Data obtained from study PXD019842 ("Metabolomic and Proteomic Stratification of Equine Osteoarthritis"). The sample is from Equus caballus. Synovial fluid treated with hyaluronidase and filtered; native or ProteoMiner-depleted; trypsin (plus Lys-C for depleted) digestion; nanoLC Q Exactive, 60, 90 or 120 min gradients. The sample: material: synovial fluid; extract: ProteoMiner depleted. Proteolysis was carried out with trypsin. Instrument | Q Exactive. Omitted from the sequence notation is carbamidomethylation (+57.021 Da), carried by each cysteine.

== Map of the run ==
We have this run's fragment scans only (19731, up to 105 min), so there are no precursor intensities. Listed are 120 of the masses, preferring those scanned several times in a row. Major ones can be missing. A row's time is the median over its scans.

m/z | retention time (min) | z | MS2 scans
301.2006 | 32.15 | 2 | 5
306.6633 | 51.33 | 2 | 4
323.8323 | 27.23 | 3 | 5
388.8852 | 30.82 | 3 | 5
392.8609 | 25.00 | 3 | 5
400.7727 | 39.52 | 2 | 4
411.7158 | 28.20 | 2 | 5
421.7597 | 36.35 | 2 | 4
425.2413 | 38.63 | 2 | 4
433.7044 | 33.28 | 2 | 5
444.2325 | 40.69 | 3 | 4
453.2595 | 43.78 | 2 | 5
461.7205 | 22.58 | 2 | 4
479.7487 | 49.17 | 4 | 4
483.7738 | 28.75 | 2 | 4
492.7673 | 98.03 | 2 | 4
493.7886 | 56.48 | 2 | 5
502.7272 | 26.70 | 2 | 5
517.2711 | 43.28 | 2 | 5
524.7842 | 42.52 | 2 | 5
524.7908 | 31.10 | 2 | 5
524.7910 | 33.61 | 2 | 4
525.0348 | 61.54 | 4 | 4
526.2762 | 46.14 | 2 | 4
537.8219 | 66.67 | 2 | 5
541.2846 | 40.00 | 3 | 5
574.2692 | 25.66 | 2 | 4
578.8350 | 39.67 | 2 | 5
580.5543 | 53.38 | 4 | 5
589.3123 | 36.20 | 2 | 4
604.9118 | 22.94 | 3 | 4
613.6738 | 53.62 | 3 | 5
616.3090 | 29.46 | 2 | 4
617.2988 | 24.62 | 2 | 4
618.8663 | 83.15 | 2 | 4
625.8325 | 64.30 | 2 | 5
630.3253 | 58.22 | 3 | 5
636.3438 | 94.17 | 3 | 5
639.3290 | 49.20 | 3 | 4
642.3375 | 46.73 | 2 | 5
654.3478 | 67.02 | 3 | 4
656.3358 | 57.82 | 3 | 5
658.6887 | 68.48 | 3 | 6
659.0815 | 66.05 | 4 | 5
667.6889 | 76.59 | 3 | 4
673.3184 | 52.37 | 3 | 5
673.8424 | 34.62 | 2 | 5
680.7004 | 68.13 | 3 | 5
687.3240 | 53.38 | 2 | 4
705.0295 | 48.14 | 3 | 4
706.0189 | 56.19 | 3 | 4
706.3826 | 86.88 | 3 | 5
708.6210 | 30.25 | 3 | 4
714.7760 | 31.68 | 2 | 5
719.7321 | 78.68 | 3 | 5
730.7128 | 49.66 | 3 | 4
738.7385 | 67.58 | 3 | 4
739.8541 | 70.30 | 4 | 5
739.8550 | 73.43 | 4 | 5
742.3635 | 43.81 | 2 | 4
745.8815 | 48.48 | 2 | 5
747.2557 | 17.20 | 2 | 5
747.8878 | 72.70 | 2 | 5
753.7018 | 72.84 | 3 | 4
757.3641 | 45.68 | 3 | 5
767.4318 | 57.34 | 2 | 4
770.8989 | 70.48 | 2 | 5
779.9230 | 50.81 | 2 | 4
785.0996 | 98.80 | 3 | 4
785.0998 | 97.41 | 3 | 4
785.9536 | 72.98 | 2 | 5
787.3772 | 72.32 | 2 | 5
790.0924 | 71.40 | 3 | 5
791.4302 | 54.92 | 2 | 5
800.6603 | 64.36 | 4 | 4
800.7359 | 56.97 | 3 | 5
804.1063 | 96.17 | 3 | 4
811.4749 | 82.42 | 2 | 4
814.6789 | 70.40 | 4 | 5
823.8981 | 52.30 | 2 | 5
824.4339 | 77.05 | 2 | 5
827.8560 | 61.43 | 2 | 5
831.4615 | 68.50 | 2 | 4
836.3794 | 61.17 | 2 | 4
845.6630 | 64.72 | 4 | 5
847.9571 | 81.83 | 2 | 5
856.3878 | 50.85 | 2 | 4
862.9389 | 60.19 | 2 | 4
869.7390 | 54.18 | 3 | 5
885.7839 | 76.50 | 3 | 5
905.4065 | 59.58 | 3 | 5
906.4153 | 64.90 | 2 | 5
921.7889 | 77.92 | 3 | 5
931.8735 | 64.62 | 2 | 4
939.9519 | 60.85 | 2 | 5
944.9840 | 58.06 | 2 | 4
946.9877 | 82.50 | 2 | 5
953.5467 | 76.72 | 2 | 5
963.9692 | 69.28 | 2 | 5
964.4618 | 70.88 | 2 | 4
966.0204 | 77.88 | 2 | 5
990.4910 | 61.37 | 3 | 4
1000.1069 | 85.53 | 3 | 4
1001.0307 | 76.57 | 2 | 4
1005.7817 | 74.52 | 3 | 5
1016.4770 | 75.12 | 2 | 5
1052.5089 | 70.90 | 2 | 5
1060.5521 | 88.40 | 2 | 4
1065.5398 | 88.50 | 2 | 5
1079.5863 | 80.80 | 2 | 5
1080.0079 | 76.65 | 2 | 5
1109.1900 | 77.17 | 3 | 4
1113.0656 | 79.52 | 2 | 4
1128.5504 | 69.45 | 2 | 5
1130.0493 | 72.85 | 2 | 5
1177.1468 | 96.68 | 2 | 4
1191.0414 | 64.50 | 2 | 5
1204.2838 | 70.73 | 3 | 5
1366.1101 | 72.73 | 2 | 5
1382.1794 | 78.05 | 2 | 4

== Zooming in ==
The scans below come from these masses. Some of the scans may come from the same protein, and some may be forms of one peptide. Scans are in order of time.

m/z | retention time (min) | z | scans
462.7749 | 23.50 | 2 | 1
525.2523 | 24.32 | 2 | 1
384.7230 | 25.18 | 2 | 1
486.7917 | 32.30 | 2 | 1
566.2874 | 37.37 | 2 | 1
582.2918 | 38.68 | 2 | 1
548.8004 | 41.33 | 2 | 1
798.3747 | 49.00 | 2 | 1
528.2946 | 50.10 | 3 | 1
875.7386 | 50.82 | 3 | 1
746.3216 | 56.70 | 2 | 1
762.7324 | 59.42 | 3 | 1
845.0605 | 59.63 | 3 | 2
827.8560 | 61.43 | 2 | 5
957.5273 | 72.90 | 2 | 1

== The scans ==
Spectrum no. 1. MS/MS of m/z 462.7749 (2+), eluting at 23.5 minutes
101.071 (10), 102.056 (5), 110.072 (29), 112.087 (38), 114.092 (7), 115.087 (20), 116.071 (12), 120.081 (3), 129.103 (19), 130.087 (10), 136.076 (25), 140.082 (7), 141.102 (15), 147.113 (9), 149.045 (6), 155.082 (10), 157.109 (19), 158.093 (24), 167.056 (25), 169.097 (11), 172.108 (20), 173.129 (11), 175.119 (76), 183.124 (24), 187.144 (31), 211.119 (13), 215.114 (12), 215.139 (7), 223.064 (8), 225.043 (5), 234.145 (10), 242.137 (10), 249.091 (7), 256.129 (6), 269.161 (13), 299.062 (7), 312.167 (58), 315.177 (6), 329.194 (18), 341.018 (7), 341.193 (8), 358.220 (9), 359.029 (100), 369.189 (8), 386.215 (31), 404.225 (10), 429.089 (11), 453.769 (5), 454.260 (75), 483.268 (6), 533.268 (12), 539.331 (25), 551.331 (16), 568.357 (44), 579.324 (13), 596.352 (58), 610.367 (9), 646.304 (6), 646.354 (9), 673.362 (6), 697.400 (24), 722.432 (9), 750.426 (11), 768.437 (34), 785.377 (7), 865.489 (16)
Matches:
1. RASAPLPGR	0.99
From: Heat shock protein beta-6 (HSPB6, A0A3Q2HPI8)
Peak identities: imm. R-NH3 (112.087), internal-AP-CO (141.102), internal-PG (155.082), y1-H2O (157.109), y1-NH3 (158.093), internal-AP (169.097), y1 (175.119), b2-NH3 (211.119), y2-NH3 (215.114), b5++ (242.137), internal-SAP (256.129), y3-NH3 (312.167), b3 (315.177), y3 (329.194), a4 (358.220), b4-NH3 (369.189), b4 (386.215), precursor-H2O++ (453.769), precursor-NH3++ (454.260), b5 (483.268), y5 (539.331), a6 (568.357), b6-NH3 (579.324), b6 (596.352), y6 (610.367), y7 (697.400), a8 (722.432), b8 (750.426), y8 (768.437)

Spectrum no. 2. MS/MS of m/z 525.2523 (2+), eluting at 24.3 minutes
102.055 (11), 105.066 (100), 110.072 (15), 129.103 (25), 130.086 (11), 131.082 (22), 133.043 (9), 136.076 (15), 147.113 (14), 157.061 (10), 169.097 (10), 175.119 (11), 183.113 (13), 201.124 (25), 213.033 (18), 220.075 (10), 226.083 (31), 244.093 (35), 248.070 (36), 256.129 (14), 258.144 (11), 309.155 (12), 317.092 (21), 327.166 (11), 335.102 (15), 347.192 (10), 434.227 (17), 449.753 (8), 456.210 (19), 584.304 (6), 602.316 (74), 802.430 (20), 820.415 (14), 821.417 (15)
Matches:
1. SCSLPASAEK	0.99
From: Complement component C7 (C7, A0A9L0TLN0)
Peak identities: imm. E (102.055), y1-H2O (129.103), y1-NH3 (130.086), imm. C(cam) (133.043), y1 (147.113), a2 (220.075), b2 (248.070), internal-PAS (256.129), y2-H2O (258.144), b3-H2O (317.092), internal-PASA (327.166), b3 (335.102), y3 (347.192), y4 (434.227), internal-PASAE (456.210), y6-H2O (584.304), y6 (602.316), y8 (802.430)

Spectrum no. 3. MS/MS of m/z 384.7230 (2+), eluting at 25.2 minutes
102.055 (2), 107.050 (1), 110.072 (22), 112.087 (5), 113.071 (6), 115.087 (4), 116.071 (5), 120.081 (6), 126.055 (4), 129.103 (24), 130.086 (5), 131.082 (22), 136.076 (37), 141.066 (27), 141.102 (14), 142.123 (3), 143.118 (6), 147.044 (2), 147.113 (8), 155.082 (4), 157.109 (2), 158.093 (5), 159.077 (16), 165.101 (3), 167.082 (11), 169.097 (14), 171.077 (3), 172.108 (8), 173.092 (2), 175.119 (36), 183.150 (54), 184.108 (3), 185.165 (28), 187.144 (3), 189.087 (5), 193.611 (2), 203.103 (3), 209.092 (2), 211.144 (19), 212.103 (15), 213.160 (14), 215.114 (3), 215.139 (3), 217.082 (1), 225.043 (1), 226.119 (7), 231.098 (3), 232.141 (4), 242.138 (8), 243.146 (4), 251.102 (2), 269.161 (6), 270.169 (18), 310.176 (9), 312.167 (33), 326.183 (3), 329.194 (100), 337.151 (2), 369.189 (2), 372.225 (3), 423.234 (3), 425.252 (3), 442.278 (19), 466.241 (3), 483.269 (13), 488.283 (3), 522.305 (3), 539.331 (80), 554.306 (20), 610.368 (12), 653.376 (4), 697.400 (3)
Relative to scan 1, this peptide measures about 156.10 Da lighter. The peaks in common include that scan's y1, y3, y5, y6 and y7. Moved by the same mass: that scan's b3 to 159.077 (b2 here).
Matches:
1. ASAPLPGR	0.99
From: Heat shock protein beta-6 (HSPB6, A0A3Q2HPI8)
Peak identities: imm. R-NH3 (112.087), a2 (131.082), b2-H2O (141.066), internal-AP-CO (141.102), internal-PG (155.082), y1-H2O (157.109), y1-NH3 (158.093), b2 (159.077), internal-AP (169.097), y1 (175.119), internal-PL-CO (183.150), internal-PL (211.144), b3-H2O (212.103), y2-NH3 (215.114), y2 (232.141), y5++ (270.169), y3-NH3 (312.167), y3 (329.194), y4-NH3 (425.252), y4 (442.278), y5-NH3 (522.305), y5 (539.331), y6 (610.368), y7 (697.400)

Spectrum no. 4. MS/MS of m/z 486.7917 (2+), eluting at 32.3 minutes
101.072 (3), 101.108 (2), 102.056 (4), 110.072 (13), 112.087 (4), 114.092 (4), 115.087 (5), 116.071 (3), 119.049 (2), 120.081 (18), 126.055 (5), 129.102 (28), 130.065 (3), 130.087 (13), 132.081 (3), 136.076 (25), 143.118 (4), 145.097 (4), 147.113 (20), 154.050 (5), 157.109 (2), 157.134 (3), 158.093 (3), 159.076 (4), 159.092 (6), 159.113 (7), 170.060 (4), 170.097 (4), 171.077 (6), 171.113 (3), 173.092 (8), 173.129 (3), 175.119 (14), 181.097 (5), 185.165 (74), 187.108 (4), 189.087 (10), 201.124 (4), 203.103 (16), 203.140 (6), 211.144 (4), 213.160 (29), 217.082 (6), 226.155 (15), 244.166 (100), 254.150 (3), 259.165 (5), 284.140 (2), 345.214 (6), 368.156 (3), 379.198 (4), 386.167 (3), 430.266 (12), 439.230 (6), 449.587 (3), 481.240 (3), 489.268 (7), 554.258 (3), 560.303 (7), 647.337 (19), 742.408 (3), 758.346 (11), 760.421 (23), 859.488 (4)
Matches:
1. IVLSAGSTPK	0.99
From: Cytoplasmic dynein 1 heavy chain 1 (DYNC1H1, A0A9L0TRH1)
Peak identities: imm. K (101.108), y1-H2O (129.102), y1-NH3 (130.087), y1 (147.113), internal-SA (159.076), internal-ST-H2O (171.077), internal-LS-CO (173.129), a2 (185.165), internal-ST (189.087), internal-LS (201.124), b2 (213.160), y2-H2O (226.155), y2 (244.166), y3 (345.214), y5 (489.268), y6 (560.303), y7 (647.337), y8-H2O (742.408), y8 (760.421), y9 (859.488)

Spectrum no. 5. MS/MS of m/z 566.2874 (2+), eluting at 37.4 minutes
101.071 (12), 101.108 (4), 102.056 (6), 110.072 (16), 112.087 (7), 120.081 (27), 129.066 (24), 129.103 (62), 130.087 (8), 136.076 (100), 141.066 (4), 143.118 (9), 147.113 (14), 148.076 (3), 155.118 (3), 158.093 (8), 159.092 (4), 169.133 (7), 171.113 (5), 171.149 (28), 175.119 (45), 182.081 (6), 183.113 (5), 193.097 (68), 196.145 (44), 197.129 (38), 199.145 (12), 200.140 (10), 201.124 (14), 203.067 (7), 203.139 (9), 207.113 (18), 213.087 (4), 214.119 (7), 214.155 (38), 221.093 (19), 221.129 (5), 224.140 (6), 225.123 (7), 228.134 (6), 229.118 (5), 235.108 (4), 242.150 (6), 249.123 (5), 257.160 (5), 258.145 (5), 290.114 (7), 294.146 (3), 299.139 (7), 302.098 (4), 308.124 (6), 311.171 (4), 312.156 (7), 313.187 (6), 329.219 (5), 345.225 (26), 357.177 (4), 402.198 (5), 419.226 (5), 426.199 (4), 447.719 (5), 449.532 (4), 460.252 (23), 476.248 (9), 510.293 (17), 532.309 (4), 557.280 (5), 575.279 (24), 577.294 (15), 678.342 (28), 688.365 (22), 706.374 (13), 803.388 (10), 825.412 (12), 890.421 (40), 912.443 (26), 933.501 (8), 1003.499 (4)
Matches:
1. QISDIDDAVR	0.99
From: Activated RNA polymerase II transcriptional coactivator p15 (SUB1, A0A5F5PJ04)
Peak identities: a1 (101.071), imm. R-NH3 (112.087), y1-NH3 (158.093), y1 (175.119), a2 (214.155), b2-H2O (224.140), b2-NH3 (225.123), b2 (242.150), y2-NH3 (257.160), internal-DDA (302.098), b3-H2O (311.171), b3-NH3 (312.156), y3 (345.225), y7++ (402.198), b4-H2O (426.199), y4 (460.252), precursor-H2O++ (557.280), y5 (575.279), y6 (688.365), y7 (803.388), y8 (890.421), y9 (1003.499)

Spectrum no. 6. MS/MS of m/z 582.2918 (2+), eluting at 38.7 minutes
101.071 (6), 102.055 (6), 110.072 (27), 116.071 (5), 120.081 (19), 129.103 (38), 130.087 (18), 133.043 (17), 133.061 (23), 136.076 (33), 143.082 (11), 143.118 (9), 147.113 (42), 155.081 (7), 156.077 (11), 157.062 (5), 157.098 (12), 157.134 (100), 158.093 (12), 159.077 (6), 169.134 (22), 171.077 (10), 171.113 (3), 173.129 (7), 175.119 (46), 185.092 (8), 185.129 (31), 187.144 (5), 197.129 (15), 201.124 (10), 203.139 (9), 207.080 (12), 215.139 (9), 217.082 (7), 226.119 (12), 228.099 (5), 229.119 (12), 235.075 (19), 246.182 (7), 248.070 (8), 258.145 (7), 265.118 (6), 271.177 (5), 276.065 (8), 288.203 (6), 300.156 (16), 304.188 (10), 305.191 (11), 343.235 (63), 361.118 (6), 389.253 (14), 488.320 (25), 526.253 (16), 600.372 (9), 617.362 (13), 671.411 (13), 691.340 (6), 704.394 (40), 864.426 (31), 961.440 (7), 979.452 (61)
Matches:
1. ALDCSEVTLR	0.99
From: Nicotinate phosphoribosyltransferase (NAPRT, F7CTR2)
Peak identities: imm. E (102.055), imm. C(cam) (133.043), a2 (157.134), y1-NH3 (158.093), y1 (175.119), b2 (185.129), y2-NH3 (271.177), y2 (288.203), b3 (300.156), y3 (389.253), y4 (488.320), y5 (617.362), y6 (704.394), y7 (864.426), y8-H2O (961.440), y8 (979.452)

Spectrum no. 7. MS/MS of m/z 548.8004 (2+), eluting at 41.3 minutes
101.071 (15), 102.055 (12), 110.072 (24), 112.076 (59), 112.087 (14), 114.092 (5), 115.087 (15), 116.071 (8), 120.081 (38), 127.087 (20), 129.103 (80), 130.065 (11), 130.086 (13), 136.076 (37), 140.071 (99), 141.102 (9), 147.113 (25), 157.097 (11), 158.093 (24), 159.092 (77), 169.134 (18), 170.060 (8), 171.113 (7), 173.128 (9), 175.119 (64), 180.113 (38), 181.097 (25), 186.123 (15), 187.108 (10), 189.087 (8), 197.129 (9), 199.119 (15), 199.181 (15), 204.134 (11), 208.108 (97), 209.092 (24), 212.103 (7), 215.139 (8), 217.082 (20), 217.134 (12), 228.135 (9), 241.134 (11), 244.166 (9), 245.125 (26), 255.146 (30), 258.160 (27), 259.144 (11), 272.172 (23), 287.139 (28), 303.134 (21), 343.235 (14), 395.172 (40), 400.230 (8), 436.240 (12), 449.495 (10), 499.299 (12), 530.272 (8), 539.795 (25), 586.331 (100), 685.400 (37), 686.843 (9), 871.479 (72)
Matches:
1. QPWVSVQPR	0.99
From: Cytoplasmic dynein 1 heavy chain 1 (DYNC1H1, A0A9L0TRH1)
Peak identities: a1 (101.071), imm. R-NH3 (112.087), y1-NH3 (158.093), imm. W (159.092), y1 (175.119), internal-VS (187.108), b2-H2O (208.108), b2-NH3 (209.092), internal-VQ (228.135), y2-NH3 (255.146), y2 (272.172), b3-NH3 (395.172), y3 (400.230), y7++ (436.240), y4 (499.299), precursor-H2O++ (539.795), y5 (586.331), y6 (685.400), y7 (871.479)

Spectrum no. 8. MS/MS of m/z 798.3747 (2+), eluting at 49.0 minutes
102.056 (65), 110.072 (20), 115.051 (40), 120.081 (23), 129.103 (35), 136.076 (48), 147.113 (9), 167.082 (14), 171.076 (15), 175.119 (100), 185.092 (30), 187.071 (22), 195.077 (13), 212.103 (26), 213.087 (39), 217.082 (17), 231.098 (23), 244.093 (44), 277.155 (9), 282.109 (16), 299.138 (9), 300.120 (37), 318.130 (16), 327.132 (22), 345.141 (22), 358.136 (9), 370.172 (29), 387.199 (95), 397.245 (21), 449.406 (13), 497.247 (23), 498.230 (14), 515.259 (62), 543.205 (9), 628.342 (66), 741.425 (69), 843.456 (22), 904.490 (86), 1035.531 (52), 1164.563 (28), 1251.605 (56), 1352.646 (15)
Matches:
1. GGETSEMYLIQPDR	0.99
From: Fibrinogen beta chain (FGB, F6PH38)
Peak identities: imm. E (102.056), b2 (115.051), imm. Y (136.076), y1 (175.119), internal-PD-CO (185.092), internal-GE (187.071), internal-PD (213.087), internal-SE (217.082), internal-ET (231.098), b3 (244.093), internal-YL (277.155), internal-ETS-H2O (300.120), internal-ETS (318.130), b4-H2O (327.132), b4 (345.141), y3-NH3 (370.172), y3 (387.199), y4-H2O (497.247), y4-NH3 (498.230), y4 (515.259), b6-H2O (543.205), y5 (628.342), y6 (741.425), y7 (904.490), y8 (1035.531), y9 (1164.563), y10 (1251.605), y11 (1352.646)

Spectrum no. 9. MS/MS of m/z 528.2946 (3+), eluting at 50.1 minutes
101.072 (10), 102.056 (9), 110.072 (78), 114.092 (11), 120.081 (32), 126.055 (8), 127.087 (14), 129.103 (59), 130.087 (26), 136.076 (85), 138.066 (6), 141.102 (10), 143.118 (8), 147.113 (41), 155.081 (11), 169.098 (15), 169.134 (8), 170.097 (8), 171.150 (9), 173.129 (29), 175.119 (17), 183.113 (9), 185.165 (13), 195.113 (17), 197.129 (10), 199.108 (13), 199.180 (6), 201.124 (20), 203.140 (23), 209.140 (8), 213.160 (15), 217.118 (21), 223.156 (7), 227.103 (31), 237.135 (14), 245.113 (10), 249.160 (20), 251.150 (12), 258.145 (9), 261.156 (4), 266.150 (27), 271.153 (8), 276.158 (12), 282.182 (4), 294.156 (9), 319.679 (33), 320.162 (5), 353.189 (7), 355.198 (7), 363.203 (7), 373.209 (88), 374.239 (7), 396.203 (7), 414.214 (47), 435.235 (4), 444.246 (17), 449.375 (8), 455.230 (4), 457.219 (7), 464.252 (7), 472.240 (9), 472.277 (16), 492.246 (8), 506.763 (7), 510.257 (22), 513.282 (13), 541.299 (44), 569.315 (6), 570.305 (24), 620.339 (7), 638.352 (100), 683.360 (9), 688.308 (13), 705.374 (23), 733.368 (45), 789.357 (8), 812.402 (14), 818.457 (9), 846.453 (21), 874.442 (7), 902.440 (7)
Matches:
1. YLHVGYIVPPAPEK	0.99
From: Sorting nexin-2 (SNX2, A0A9L0TKA0)
Peak identities: imm. E (102.056), imm. H (110.072), y1-H2O (129.103), y1-NH3 (130.087), imm. Y (136.076), internal-PA-CO (141.102), y1 (147.113), internal-PA (169.098), internal-VP-CO (169.134), internal-IV-CO (185.165), internal-PP (195.113), internal-VP (197.129), internal-PE-CO (199.108), internal-HV-CO (209.140), internal-IV (213.160), internal-LH-CO (223.156), internal-PE (227.103), internal-HV (237.135), a2 (249.160), internal-LH (251.150), y2-H2O (258.145), internal-PPA (266.150), y5++ (271.153), y2 (276.158), internal-HVG (294.156), y6++ (319.679), internal-VGY (320.162), y3-H2O (355.198), internal-PPAP (363.203), y3 (373.209), b3-H2O (396.203), b3 (414.214), y4 (444.246), internal-HVGY (457.219), internal-PPAPE (492.246), b4 (513.282), y5 (541.299), b5 (570.305), y6-H2O (620.339), y6 (638.352), a6 (705.374), b6 (733.368), a7 (818.457), b7 (846.453)

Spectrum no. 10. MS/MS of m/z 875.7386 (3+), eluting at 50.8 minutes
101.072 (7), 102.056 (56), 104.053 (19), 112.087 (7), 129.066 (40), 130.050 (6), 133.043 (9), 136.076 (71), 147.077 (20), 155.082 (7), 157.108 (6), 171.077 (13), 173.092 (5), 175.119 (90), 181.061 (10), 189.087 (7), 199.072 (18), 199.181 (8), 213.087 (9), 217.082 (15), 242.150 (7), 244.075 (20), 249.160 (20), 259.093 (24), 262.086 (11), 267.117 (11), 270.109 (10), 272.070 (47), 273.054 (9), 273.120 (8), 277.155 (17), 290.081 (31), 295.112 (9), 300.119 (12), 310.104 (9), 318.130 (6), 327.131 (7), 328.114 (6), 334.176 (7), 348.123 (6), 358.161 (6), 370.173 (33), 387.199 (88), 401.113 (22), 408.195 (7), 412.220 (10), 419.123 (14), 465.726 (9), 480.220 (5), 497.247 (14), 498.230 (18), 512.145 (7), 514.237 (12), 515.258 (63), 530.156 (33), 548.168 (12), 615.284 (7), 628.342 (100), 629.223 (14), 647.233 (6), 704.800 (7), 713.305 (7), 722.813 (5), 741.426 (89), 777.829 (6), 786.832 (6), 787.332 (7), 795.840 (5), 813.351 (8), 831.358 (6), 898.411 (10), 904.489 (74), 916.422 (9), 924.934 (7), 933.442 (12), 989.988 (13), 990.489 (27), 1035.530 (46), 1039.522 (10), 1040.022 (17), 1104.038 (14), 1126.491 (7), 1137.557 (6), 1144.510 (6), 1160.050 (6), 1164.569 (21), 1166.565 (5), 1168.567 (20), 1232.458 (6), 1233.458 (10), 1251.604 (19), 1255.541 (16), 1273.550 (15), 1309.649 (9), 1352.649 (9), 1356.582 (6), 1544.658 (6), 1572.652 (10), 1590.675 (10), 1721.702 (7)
Compared with scan 8, this peptide measures about 1029.46 Da heavier. The peaks in common include that scan's y4, y5, y6, y7, y8, y9, y10 and y11. Moved by the same mass: that scan's b2 to 1144.510 (b10 here), b3 to 1273.550 (b11 here).
Matches:
1. ECEEVIRNGGETSEMYLIQPDR	0.99
From: Fibrinogen beta chain (FGB, F6PH38)
Peak identities: imm. Q (101.072), a1 (102.056), imm. M (104.053), imm. R-NH3 (112.087), imm. C(cam) (133.043), imm. Y (136.076), y1-H2O (157.108), internal-TS-H2O (171.077), y1 (175.119), internal-TS (189.087), internal-SE-H2O (199.072), internal-PD (213.087), internal-SE (217.082), internal-IQ (242.150), internal-YL-CO (249.160), internal-EE (259.093), a2 (262.086), internal-MY-CO (267.117), b2-H2O (272.070), y2-NH3 (273.120), internal-YL (277.155), b2 (290.081), internal-MY (295.112), internal-ETS-H2O (300.119), internal-ETS (318.130), internal-SEM (348.123), internal-EEV (358.161), y3-NH3 (370.173), y3 (387.199), b3-H2O (401.113), internal-MYL (408.195), b3 (419.123), y4-H2O (497.247), y4-NH3 (498.230), y4 (515.258), b4-H2O (530.156), b4 (548.168), y5 (628.342), b5-H2O (629.223), b5 (647.233), y6 (741.426), b14-H2O++ (786.832), b14-NH3++ (787.332), b14++ (795.840), b7-H2O (898.411), y7 (904.489), b7 (916.422), y16-NH3++ (924.934), y16++ (933.442), y17++ (989.988), y17++ 13C (990.489), y8 (1035.530), y18++ (1039.522), y18++ 13C (1040.022), y19++ (1104.038), b10-H2O (1126.491), b10 (1144.510), y20-NH3++ (1160.050), y9 (1164.569), y20++ (1168.567), y10 (1251.604), b11-H2O (1255.541), b11 (1273.550), y11 (1352.649), b12-H2O (1356.582), b14-H2O (1572.652), b14 (1590.675), b15 (1721.702)

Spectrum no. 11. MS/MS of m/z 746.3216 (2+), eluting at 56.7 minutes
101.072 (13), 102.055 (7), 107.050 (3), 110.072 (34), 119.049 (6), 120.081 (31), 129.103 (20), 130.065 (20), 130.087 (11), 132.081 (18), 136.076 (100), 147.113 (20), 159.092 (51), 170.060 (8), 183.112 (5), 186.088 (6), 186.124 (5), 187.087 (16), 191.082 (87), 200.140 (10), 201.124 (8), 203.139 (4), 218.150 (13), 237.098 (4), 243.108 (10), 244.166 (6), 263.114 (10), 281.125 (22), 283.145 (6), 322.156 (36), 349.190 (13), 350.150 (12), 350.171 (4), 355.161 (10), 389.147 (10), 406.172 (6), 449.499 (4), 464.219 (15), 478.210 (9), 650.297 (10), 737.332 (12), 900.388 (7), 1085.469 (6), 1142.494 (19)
Matches:
1. YWGGQYSWDMAK	0.99
From: Fibrinogen beta chain (FGB, F6PH38)
Peak identities: imm. Q (101.072), y1-H2O (129.103), y1-NH3 (130.087), imm. Y (136.076), y1 (147.113), imm. W (159.092), internal-GQ (186.088), y2-H2O (200.140), y2-NH3 (201.124), y2 (218.150), internal-GGQ (243.108), a2 (322.156), y3 (349.190), b2 (350.150), internal-SWD (389.147), internal-GGQY (406.172), y4 (464.219), y5 (650.297), y6 (737.332), y7 (900.388), y9 (1085.469), y10 (1142.494)

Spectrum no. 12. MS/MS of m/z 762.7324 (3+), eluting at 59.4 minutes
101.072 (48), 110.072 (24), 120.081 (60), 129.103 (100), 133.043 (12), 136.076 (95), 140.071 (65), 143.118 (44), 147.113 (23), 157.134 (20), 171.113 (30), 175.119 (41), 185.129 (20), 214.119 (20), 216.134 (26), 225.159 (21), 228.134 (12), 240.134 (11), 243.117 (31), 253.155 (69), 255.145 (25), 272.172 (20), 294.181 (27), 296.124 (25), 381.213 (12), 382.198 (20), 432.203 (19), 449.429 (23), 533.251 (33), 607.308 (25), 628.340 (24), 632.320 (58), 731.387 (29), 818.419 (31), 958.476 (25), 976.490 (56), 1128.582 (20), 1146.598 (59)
Matches:
1. LAQEGSEVNVIGIGTSVVTCPR	0.90
From: Nicotinate phosphoribosyltransferase (NAPRT, F7CTR2)
Peak identities: imm. Q (101.072), imm. C(cam) (133.043), a2 (157.134), y1 (175.119), b2 (185.129), internal-GIG (228.134), y2-NH3 (255.145), y2 (272.172), y3 (432.203), y4 (533.251), y5 (632.320), y6 (731.387), y7 (818.419), y9-H2O (958.476), y9 (976.490), y11-H2O (1128.582), y11 (1146.598)

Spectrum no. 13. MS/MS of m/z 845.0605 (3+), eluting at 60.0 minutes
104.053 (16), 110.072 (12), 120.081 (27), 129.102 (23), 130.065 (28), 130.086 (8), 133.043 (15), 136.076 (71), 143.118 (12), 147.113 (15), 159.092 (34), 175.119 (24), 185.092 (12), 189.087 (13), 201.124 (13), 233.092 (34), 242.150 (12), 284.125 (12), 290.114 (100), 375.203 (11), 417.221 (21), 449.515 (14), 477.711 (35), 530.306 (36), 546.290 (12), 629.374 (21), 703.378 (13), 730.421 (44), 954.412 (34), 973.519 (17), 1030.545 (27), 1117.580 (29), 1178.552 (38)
Matches:
1. PYRVYCDMTTESGGWTVIQNR	0.90
From: Fibrinogen beta chain (FGB, F6PH38)
Peak identities: imm. M (104.053), imm. C(cam) (133.043), imm. Y (136.076), imm. W (159.092), y1 (175.119), internal-TV (201.124), internal-IQ (242.150), b3 (417.221), b7++ (477.711), y4 (530.306), y5 (629.374), y6 (730.421), b7 (954.412), y8 (973.519), y9 (1030.545), y10 (1117.580)

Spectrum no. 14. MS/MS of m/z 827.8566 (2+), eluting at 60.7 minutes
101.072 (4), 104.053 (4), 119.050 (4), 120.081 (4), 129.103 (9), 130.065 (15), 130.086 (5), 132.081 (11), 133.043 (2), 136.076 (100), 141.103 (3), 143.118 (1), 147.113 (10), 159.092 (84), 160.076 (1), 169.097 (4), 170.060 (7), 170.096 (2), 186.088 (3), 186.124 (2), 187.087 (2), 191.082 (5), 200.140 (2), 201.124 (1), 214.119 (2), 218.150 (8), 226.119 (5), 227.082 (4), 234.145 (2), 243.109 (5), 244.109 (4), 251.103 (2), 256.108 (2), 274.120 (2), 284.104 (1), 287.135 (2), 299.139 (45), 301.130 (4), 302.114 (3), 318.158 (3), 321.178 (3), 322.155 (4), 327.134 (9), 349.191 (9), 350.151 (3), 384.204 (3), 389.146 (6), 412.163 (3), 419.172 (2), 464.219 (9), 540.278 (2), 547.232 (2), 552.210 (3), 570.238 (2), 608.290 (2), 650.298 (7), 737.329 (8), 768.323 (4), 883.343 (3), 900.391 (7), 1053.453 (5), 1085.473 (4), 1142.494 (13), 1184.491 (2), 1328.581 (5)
Against scan 11, the neutral mass is about 163.07 Da heavier. Shared peaks include that scan's y2, y3, y4, y5, y6, y7, y9 and y10.
Matches:
1. YYWGGQYSWDMAK	0.99
From: Fibrinogen beta chain (FGB, F6PH38)
Peak identities: imm. Q (101.072), imm. M (104.053), y1-H2O (129.103), y1-NH3 (130.086), imm. Y (136.076), y1 (147.113), imm. W (159.092), internal-GQ (186.088), y2-H2O (200.140), y2-NH3 (201.124), y2 (218.150), internal-GGQ (243.109), internal-WG (244.109), internal-YS (251.103), internal-SW-H2O (256.108), internal-SW (274.120), a2 (299.139), internal-WGG (301.130), internal-WD (302.114), internal-YW-CO (322.155), b2 (327.134), y3 (349.191), internal-YW (350.151), internal-SWD (389.146), y4 (464.219), internal-YSWD (552.210), b4 (570.238), y5 (650.298), y6 (737.329), y7 (900.391), y9 (1085.473), y10 (1142.494), y11 (1328.581)

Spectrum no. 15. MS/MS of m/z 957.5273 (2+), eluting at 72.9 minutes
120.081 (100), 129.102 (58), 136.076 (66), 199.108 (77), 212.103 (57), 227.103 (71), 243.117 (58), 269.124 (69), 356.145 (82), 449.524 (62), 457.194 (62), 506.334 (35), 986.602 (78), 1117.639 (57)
Matches:
1. TPEELQVMPGNIVFVLK	0.90
From: Neutrophil cytosol factor 2 (NCF2, F6T8Y6)
Peak identities: imm. F (120.081), y1-H2O (129.102), b2 (199.108), internal-PE (227.103), internal-PGN (269.124), internal-PEE (356.145), b4 (457.194), y4 (506.334), y9 (986.602), y10 (1117.639)

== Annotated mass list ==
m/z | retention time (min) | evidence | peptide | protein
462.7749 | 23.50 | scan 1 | RASAPLPGR | HSPB6
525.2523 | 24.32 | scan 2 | SCSLPASAEK | Complement component C7 (A0A9L0TLN0)
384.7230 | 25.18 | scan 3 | ASAPLPGR | HSPB6
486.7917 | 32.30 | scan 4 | IVLSAGSTPK | DYNC1H1
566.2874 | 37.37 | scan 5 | QISDIDDAVR | SUB1
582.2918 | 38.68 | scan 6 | ALDCSEVTLR | NAPRT
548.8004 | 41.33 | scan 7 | QPWVSVQPR | DYNC1H1
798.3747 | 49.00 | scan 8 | GGETSEMYLIQPDR | FGB
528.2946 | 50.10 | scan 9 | YLHVGYIVPPAPEK | SNX2
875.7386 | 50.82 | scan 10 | ECEEVIRNGGETSEMYLIQPDR | FGB
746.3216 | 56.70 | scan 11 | YWGGQYSWDMAK | FGB
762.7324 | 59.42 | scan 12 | LAQEGSEVNVIGIGTSVVTCPR | NAPRT
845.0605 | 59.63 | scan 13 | PYRVYCDMTTESGGWTVIQNR | FGB
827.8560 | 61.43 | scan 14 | YYWGGQYSWDMAK | FGB
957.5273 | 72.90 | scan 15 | TPEELQVMPGNIVFVLK | NCF2

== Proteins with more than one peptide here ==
- Scans 1 and 3: 2 peptides of Heat shock protein beta-6 (HSPB6, A0A3Q2HPI8). These scans cover residues 14-22 of its 158 residues.
- Scans 4 and 7: 2 peptides of Cytoplasmic dynein 1 heavy chain 1 (DYNC1H1, A0A9L0TRH1). These scans cover residues 1322-1330 and 3887-3896 of its 4619 residues.
- Scans 6 and 12: 2 peptides of Nicotinate phosphoribosyltransferase (NAPRT, F7CTR2). These scans cover residues 74-83 and 342-363 of its 492 residues.
- Scans 8, 10, 11, 13 and 14: 5 peptides of Fibrinogen beta chain (FGB, F6PH38). These scans cover residues 244-265, 269-289 and 450-462 of its 495 residues.